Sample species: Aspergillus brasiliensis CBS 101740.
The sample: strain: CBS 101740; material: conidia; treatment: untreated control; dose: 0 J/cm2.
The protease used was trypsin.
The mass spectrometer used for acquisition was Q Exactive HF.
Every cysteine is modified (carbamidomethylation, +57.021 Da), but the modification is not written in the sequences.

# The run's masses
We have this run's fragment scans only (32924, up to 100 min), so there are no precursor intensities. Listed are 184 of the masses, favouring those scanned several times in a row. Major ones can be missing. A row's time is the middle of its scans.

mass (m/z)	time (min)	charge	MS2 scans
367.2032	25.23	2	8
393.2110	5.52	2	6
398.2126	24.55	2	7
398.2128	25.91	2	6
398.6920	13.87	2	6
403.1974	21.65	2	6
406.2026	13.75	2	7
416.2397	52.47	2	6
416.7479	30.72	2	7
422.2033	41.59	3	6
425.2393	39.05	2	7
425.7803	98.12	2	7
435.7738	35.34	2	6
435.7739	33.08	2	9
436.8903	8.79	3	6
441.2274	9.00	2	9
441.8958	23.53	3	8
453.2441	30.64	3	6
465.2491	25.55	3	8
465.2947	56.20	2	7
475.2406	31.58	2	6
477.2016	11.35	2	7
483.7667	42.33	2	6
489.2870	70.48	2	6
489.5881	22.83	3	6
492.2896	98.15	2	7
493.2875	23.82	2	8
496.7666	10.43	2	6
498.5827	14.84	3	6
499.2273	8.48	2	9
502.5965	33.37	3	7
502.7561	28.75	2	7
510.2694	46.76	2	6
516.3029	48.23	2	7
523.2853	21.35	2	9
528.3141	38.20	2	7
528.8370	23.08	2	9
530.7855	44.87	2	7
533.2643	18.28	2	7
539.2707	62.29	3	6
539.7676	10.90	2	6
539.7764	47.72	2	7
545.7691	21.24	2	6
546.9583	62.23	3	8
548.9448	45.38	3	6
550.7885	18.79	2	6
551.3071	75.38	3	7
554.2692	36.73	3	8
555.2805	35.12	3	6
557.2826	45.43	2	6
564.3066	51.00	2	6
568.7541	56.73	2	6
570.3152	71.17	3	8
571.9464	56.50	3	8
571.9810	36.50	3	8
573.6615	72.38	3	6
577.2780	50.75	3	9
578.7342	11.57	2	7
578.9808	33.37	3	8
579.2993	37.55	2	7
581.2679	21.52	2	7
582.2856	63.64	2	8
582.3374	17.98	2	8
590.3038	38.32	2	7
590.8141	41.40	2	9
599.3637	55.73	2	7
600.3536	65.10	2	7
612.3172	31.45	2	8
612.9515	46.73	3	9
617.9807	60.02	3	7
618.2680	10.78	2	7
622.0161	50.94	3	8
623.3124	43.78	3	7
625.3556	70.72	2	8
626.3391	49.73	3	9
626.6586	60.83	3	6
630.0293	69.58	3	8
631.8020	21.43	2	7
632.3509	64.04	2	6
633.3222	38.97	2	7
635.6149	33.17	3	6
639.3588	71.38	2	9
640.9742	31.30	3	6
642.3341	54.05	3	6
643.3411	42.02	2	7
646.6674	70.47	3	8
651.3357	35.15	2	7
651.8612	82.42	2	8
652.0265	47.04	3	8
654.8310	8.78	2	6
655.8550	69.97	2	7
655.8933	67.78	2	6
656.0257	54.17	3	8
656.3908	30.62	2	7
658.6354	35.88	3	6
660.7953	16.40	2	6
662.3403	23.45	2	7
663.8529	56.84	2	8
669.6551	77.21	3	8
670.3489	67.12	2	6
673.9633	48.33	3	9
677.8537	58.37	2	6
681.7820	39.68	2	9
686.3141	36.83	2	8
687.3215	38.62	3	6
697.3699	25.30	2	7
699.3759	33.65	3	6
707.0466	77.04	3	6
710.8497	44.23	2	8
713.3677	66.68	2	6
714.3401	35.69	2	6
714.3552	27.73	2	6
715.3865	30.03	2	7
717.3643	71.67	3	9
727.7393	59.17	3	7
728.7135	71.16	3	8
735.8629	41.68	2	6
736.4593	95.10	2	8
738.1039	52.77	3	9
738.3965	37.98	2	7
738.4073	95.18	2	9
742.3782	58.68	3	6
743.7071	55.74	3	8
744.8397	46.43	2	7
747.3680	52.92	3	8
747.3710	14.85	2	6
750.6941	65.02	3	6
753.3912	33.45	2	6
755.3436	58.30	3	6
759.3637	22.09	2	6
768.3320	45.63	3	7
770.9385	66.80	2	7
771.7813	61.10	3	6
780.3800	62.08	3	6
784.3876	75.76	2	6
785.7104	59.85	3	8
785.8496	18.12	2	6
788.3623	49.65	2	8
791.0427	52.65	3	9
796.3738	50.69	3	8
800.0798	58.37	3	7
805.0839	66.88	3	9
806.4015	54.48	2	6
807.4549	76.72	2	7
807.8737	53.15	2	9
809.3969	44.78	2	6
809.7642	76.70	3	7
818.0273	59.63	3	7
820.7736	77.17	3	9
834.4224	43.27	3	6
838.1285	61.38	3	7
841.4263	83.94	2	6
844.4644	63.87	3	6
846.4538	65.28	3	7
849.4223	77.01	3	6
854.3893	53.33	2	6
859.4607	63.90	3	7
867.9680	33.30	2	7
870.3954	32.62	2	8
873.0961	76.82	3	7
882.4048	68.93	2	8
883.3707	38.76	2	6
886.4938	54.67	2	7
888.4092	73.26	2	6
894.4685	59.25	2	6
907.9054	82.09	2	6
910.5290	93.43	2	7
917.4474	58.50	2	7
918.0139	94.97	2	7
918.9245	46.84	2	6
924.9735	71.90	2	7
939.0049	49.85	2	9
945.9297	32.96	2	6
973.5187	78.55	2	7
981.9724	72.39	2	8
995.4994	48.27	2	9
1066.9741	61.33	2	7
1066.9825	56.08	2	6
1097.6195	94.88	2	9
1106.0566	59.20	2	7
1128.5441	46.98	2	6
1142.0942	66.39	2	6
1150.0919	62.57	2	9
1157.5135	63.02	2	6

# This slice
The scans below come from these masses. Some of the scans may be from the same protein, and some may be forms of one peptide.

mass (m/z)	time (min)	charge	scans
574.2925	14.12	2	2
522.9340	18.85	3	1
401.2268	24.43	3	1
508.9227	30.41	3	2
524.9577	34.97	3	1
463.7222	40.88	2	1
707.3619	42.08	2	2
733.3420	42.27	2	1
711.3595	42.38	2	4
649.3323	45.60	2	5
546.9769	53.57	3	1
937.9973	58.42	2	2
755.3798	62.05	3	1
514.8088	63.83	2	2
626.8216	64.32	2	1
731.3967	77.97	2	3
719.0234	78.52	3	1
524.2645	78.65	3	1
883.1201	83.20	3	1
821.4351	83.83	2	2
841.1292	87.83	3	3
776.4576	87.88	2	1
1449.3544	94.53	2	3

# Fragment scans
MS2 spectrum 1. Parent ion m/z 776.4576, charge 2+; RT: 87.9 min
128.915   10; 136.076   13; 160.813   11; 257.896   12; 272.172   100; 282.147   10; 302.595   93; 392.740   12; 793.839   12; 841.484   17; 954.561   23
Peptide call: SVLAQVLIEIVDPR (0.60)
Source protein: Nuclear pore complex protein (ASPBRDRAFT_149704, A0A1L9UQ88), if the peptide is right
Identified fragments: [(272.172, "y2"), (841.484, "y7"), (954.561, "y8")]

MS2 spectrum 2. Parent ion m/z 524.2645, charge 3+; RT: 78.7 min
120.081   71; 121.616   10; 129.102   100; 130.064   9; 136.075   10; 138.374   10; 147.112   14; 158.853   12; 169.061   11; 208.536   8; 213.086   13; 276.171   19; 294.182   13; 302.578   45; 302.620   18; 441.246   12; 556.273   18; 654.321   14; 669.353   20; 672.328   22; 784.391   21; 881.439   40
Peptide call: EGEFKVPDLDFFK (0.99)
Source protein: Aminopeptidase (ASPBRDRAFT_55767, A0A1L9UHS6)
Identified fragments: [(120.081, "F immonium"), (129.102, "y1-H2O"), (147.112, "y1"), (169.061, "b2-H2O"), (213.086, "internal PD"), (276.171, "y2-H2O"), (294.182, "y2"), (441.246, "y3"), (556.273, "y4"), (669.353, "y5"), (672.328, "b6-H2O"), (784.391, "y6"), (881.439, "y7")]

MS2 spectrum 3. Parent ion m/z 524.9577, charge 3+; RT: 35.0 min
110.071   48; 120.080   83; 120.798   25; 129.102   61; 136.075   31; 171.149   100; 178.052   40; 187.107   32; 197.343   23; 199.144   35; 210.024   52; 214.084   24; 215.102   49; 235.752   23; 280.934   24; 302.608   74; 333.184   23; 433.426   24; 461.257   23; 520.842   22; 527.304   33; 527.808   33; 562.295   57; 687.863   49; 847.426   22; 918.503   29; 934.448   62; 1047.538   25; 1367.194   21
Peptide call: VVDVLLDEKTSGAAR (0.90)
Source protein: Aminopeptidase (ASPBRDRAFT_55767, A0A1L9UHS6)
Identified fragments: [(171.149, "a2"), (199.144, "b2"), (562.295, "y6"), (687.863, "y13++"), (934.448, "y9"), (1047.538, "y10")]

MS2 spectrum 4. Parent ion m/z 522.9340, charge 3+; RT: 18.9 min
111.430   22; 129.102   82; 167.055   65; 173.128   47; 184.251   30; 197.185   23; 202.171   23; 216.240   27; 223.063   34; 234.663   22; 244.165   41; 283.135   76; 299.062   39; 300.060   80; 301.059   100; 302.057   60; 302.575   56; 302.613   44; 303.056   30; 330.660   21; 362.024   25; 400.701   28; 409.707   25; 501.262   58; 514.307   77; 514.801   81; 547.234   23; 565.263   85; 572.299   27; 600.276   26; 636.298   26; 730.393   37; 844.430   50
Peptide call: KSDIGVAM(ox)GTGTDVAK with an M+1 precursor (0.35)
Source protein: Calcium-transporting ATPase (ASPBRDRAFT_128724, A0A1L9UGJ3), if the peptide is right
Identified fragments: [(129.102, "y1-H2O"), (400.701, "b8-H2O++"), (409.707, "b8++"), (501.262, "b5"), (572.299, "y6-H2O")]

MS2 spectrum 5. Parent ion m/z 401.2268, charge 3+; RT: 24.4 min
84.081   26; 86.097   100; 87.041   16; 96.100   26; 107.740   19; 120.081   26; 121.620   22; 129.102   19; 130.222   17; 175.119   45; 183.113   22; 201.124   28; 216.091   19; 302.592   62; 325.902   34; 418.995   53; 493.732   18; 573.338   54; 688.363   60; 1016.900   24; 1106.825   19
Peptide call: no reliable match

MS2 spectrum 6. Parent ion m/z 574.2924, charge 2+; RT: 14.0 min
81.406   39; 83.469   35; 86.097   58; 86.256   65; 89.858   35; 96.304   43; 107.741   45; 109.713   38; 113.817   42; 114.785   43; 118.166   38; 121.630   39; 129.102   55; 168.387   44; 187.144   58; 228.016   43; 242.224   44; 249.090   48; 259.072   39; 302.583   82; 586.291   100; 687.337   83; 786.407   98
Peptide call: ITM(ox)VTPQGER (0.90)
Source protein: 1,4-alpha-glucan-branching enzyme (ASPBRDRAFT_165825, A0A1L9UZT2)
Identified fragments: [(86.097, "L/I immonium"), (187.144, "a2"), (586.291, "y5"), (687.337, "y6"), (786.407, "y7")]

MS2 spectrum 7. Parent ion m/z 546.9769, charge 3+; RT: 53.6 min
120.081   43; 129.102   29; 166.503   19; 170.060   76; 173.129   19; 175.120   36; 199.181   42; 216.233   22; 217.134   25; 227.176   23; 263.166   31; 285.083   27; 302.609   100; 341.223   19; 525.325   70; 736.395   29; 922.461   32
Peptide call: LLLNLIGM(ox)NDPPRR with an M+1 precursor (0.35)
Source protein: Nuclear pore complex protein (ASPBRDRAFT_149704, A0A1L9UQ88), if the peptide is right
Identified fragments: [(175.120, "y1"), (199.181, "a2"), (227.176, "b2"), (263.166, "y4++"), (525.325, "y4"), (736.395, "y6-H2O")]

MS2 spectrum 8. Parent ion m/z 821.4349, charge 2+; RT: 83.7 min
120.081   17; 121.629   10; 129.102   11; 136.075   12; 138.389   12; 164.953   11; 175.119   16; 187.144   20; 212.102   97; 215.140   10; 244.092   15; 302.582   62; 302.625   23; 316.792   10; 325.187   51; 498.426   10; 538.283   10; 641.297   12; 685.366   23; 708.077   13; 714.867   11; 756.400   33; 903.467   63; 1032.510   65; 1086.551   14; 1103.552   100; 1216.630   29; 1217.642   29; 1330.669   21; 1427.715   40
Peptide call: unassigned

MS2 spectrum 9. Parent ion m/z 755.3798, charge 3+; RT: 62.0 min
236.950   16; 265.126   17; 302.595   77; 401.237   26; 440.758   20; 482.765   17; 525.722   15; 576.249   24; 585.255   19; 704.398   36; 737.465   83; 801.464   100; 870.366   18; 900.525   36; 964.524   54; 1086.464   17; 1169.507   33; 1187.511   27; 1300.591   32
Peptide call: TGDVRPDEDTTLYPVM(ox)LGLR (0.60)
Source protein: Aminopeptidase (ASPBRDRAFT_55767, A0A1L9UHS6), if the peptide is right
Identified fragments: [(401.237, "y7++"), (482.765, "y8++"), (585.255, "b11-H2O++"), (737.465, "y7-CH4SO"), (801.464, "y7"), (900.525, "y8-CH4SO"), (964.524, "y8"), (1086.464, "b10"), (1169.507, "b11-H2O"), (1187.511, "b11"), (1300.591, "b12")]

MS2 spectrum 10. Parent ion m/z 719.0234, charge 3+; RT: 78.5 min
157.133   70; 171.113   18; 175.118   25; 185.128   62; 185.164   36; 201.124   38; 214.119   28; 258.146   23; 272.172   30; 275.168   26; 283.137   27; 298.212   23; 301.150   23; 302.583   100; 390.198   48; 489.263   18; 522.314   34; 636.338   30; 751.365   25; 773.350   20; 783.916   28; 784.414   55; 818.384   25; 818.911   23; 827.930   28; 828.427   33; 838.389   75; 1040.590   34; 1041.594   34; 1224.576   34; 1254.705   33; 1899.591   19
Peptide call: VNSISPGYIDTGLSDFVDQK (0.90)
Source protein: L-xylulose reductase (ASPBRDRAFT_46084, A0A1L9UB81)
Identified fragments: [(214.119, "b2"), (258.146, "y2-NH3"), (275.168, "y2"), (283.137, "b3-H2O"), (301.150, "b3"), (390.198, "y3"), (489.263, "y4"), (636.338, "y5"), (751.365, "y6"), (818.911, "y15-H2O++"), (838.389, "y7"), (1224.576, "y11")]

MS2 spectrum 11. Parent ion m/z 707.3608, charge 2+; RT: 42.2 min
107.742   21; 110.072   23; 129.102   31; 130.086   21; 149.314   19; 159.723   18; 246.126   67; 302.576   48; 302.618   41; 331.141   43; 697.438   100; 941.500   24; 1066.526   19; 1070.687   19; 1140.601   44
Peptide call: CLGAAEDPALIQR (0.90)
Source protein: Aminopeptidase (ASPBRDRAFT_55767, A0A1L9UHS6)
Identified fragments: [(246.126, "a2"), (331.141, "b3"), (697.438, "y6"), (941.500, "y8"), (1140.601, "y11")]

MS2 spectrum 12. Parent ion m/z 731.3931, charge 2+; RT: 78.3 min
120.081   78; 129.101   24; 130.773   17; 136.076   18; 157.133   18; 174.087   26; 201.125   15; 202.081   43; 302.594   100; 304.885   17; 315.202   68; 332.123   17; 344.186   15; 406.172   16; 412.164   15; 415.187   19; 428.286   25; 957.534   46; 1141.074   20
Peptide call: NSFGVWEITLPAK (0.90)
Source protein: 1,4-alpha-glucan-branching enzyme (ASPBRDRAFT_165825, A0A1L9UZT2)
Identified fragments: [(120.081, "F immonium"), (129.101, "y1-H2O"), (174.087, "a2"), (201.125, "y2-NH3"), (202.081, "b2"), (315.202, "y3"), (332.123, "b3-NH3"), (406.172, "b4"), (428.286, "y4"), (957.534, "y8")]

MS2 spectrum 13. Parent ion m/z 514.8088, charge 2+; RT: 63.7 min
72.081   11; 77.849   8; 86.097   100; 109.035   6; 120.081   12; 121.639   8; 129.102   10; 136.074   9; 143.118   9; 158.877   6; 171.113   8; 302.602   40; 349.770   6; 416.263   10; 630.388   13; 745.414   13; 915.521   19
Peptide call: IGLDTILQR (0.99)
Source protein: NAD-specific glutamate dehydrogenase (ASPBRDRAFT_51188, A0A1L9UUL6)
Identified fragments: [(86.097, "L/I immonium"), (143.118, "a2"), (171.113, "b2"), (416.263, "y3"), (630.388, "y5"), (745.414, "y6"), (915.521, "y8")]

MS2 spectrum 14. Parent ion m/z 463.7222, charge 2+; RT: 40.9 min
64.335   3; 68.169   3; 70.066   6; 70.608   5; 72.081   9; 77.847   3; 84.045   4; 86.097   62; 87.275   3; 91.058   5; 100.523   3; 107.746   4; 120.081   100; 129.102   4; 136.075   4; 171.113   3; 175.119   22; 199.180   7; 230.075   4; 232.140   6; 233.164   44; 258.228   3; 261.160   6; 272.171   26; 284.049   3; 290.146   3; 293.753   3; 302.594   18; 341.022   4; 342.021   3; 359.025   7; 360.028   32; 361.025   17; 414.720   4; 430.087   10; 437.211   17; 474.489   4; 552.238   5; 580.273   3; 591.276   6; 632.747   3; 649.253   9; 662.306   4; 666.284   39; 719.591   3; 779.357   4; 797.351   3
Peptide call: FLNDFDR (0.99)
Source protein: 1,4-alpha-glucan-branching enzyme (ASPBRDRAFT_165825, A0A1L9UZT2)
Identified fragments: [(86.097, "L/I immonium"), (120.081, "F immonium"), (175.119, "y1"), (230.075, "internal ND"), (233.164, "a2"), (261.160, "b2"), (290.146, "y2"), (437.211, "y3"), (552.238, "y4"), (649.253, "y5-NH3"), (666.284, "y5"), (779.357, "y6")]

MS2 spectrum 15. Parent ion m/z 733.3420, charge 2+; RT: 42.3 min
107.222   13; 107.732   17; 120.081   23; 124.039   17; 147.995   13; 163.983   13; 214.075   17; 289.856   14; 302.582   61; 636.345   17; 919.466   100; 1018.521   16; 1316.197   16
Peptide call: GM(ox)QDVPADVAFGSR (0.60)
Source protein: Dolichyl-phosphate-mannose--protein mannosyltransferase (ASPBRDRAFT_191517, A0A1L9V2X0), if the peptide is right
Identified fragments: [(120.081, "F immonium"), (636.345, "y6"), (919.466, "y9"), (1018.521, "y10")]

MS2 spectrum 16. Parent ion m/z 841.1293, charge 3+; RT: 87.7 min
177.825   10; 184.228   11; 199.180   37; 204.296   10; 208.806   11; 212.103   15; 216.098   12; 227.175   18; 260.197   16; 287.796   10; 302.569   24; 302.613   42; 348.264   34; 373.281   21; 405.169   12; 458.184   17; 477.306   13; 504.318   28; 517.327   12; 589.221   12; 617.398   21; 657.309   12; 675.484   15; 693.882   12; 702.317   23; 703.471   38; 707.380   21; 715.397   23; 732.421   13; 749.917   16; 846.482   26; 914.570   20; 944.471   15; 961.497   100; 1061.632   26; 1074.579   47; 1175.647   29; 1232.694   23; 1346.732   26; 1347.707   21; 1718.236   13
Peptide call: no reliable match

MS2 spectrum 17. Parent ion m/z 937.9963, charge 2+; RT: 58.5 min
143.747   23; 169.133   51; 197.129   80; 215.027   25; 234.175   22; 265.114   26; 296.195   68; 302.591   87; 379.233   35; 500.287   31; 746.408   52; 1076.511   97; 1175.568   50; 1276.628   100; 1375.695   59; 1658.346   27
Peptide call: VGFPVVTVSENPSNSTIK (0.90)
Source protein: Aminopeptidase (ASPBRDRAFT_55767, A0A1L9UHS6)
Identified fragments: [(169.133, "internal PV-CO"), (197.129, "internal PV"), (296.195, "internal PVV"), (500.287, "b5"), (746.408, "y7"), (1076.511, "y10"), (1175.568, "y11"), (1276.628, "y12"), (1375.695, "y13")]

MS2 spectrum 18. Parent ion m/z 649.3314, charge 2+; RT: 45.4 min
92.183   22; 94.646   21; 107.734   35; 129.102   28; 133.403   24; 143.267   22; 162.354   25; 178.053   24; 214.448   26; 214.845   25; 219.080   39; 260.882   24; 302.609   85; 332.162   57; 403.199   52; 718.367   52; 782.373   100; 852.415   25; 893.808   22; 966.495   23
Peptide call: LAM(ox)AIPDM(ox)YIK (0.90)
Source protein: 1,4-alpha-glucan-branching enzyme (ASPBRDRAFT_165825, A0A1L9UZT2)
Identified fragments: [(129.102, "y1-H2O"), (332.162, "b3"), (403.199, "b4"), (782.373, "y6"), (966.495, "y8")]

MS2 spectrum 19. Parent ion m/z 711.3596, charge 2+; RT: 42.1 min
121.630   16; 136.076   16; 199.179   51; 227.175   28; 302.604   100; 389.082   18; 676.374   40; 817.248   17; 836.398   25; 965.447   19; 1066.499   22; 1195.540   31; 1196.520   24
Peptide call: ILEEFEQVTGEK (0.60)
Source protein: NmrA-like domain-containing protein (ASPBRDRAFT_65868, A0A1L9UKJ2), if the peptide is right
Identified fragments: [(199.179, "a2"), (227.175, "b2"), (1066.499, "y9"), (1195.540, "y10")]

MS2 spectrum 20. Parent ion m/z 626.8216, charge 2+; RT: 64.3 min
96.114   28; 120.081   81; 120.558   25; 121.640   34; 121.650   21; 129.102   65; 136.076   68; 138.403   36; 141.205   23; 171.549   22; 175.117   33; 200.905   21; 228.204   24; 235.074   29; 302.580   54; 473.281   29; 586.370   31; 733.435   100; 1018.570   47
Peptide call: M(ox)SDGLFLNLAR (0.99)
Source protein: Isocitrate dehydrogenase [NAD] subunit 2, mitochondrial (ASPBRDRAFT_511333, A0A1L9UPW0)
Identified fragments: [(120.081, "F immonium"), (175.117, "y1"), (235.074, "b2"), (473.281, "y4"), (586.370, "y5"), (733.435, "y6"), (1018.570, "y9")]

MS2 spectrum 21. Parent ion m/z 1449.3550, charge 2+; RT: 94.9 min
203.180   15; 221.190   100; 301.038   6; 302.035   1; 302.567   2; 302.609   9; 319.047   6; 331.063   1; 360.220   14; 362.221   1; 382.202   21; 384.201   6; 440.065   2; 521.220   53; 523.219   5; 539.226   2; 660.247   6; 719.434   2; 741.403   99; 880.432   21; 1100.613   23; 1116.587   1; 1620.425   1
Peptide call: no peptide assigned

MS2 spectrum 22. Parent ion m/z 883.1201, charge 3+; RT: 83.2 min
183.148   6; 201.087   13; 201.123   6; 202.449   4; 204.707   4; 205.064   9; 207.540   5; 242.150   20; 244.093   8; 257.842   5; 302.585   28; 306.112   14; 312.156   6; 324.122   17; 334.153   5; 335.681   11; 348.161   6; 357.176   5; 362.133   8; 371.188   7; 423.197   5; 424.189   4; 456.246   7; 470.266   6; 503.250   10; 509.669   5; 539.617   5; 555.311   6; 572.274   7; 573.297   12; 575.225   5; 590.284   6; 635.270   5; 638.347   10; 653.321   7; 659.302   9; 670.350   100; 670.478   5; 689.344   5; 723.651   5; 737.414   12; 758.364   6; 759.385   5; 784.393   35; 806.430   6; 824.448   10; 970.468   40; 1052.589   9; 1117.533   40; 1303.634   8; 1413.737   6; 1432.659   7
Peptide call: VVQDLTVSPIYESVFWNPPATER (0.90)
Source protein: 1,4-alpha-glucan-branching enzyme (ASPBRDRAFT_165825, A0A1L9UZT2)
Identified fragments: [(201.123, "internal TV"), (244.093, "internal QD"), (334.153, "internal FW"), (335.681, "y6++"), (357.176, "internal QDL"), (456.246, "internal VQDL"), (503.250, "internal PIYE"), (555.311, "b5"), (573.297, "y5"), (638.347, "b6-H2O"), (653.321, "y6-NH3"), (670.350, "y6"), (689.344, "internal PIYESV"), (737.414, "b7-H2O"), (784.393, "y7"), (824.448, "b8-H2O"), (970.468, "y8"), (1052.589, "b10"), (1117.533, "y9"), (1303.634, "y11"), (1413.737, "b13-H2O"), (1432.659, "y12")]

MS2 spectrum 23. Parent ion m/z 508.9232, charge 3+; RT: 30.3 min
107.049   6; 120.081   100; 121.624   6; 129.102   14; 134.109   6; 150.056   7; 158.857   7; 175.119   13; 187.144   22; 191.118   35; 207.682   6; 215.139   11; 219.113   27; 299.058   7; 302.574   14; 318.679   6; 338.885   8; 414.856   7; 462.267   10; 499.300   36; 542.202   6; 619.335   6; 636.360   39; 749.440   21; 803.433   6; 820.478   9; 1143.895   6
Peptide call: FAAGDENAIHPNIR (0.90)
Source protein: Aminopeptidase (ASPBRDRAFT_55767, A0A1L9UHS6)
Identified fragments: [(120.081, "F immonium"), (175.119, "y1"), (191.118, "a2"), (219.113, "b2"), (318.679, "y5++"), (499.300, "y4"), (619.335, "y5-NH3"), (636.360, "y5"), (749.440, "y6"), (820.478, "y7")]

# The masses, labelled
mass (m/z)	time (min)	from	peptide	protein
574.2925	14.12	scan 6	ITM(ox)VTPQGER	1,4-alpha-glucan-branching enzyme (A0A1L9UZT2)
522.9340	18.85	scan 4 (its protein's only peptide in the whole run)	KSDIGVAM(ox)GTGTDVAK with an M+1 precursor (only a guess)	Calcium-transporting ATPase (A0A1L9UGJ3), if the peptide is right (rests on one peptide)
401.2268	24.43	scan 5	not assigned	-
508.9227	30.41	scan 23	FAAGDENAIHPNIR	Aminopeptidase (A0A1L9UHS6)
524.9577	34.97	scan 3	VVDVLLDEKTSGAAR	Aminopeptidase (A0A1L9UHS6)
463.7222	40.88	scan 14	FLNDFDR	1,4-alpha-glucan-branching enzyme (A0A1L9UZT2)
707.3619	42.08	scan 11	CLGAAEDPALIQR	Aminopeptidase (A0A1L9UHS6)
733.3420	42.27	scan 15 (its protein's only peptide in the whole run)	GM(ox)QDVPADVAFGSR (uncertain)	Dolichyl-phosphate-mannose--protein mannosyltransferase (A0A1L9V2X0), if the peptide is right (rests on one peptide)
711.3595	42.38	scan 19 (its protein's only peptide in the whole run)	ILEEFEQVTGEK (uncertain)	NmrA-like domain-containing protein (A0A1L9UKJ2), if the peptide is right (rests on one peptide)
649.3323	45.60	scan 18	LAM(ox)AIPDM(ox)YIK	1,4-alpha-glucan-branching enzyme (A0A1L9UZT2)
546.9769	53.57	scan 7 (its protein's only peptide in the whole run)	LLLNLIGM(ox)NDPPRR with an M+1 precursor (only a guess)	Nuclear pore complex protein (A0A1L9UQ88), if the peptide is right (rests on one peptide)
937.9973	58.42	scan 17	VGFPVVTVSENPSNSTIK	Aminopeptidase (A0A1L9UHS6)
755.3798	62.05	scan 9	TGDVRPDEDTTLYPVM(ox)LGLR (uncertain)	Aminopeptidase (A0A1L9UHS6), if the peptide is right
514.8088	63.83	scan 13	IGLDTILQR	NAD-specific glutamate dehydrogenase (A0A1L9UUL6)
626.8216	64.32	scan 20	M(ox)SDGLFLNLAR	Isocitrate dehydrogenase [NAD] subunit 2, mitochondrial (A0A1L9UPW0)
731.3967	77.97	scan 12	NSFGVWEITLPAK	1,4-alpha-glucan-branching enzyme (A0A1L9UZT2)
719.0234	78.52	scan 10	VNSISPGYIDTGLSDFVDQK	L-xylulose reductase (A0A1L9UB81)
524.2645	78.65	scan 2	EGEFKVPDLDFFK	Aminopeptidase (A0A1L9UHS6)
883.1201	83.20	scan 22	VVQDLTVSPIYESVFWNPPATER	1,4-alpha-glucan-branching enzyme (A0A1L9UZT2)
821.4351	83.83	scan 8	not assigned	-
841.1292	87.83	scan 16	not assigned	-
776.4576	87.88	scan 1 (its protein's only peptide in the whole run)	SVLAQVLIEIVDPR (uncertain)	Nuclear pore complex protein (A0A1L9UQ88), if the peptide is right (rests on one peptide)
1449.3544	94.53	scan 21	not assigned	-

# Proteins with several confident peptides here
- Scans 2, 3, 11, 17 and 23: 5 peptides of Aminopeptidase (ASPBRDRAFT_55767, A0A1L9UHS6). These scans cover residues 295-309, 468-485, 528-540, 694-707 and 745-757 of its 881 residues. Scan 9 may belong here too.
- Scans 6, 12, 14, 18 and 22: 5 peptides of 1,4-alpha-glucan-branching enzyme (ASPBRDRAFT_165825, A0A1L9UZT2). These scans cover residues 106-118, 132-141, 152-174, 426-436 and 570-576 of its 692 residues.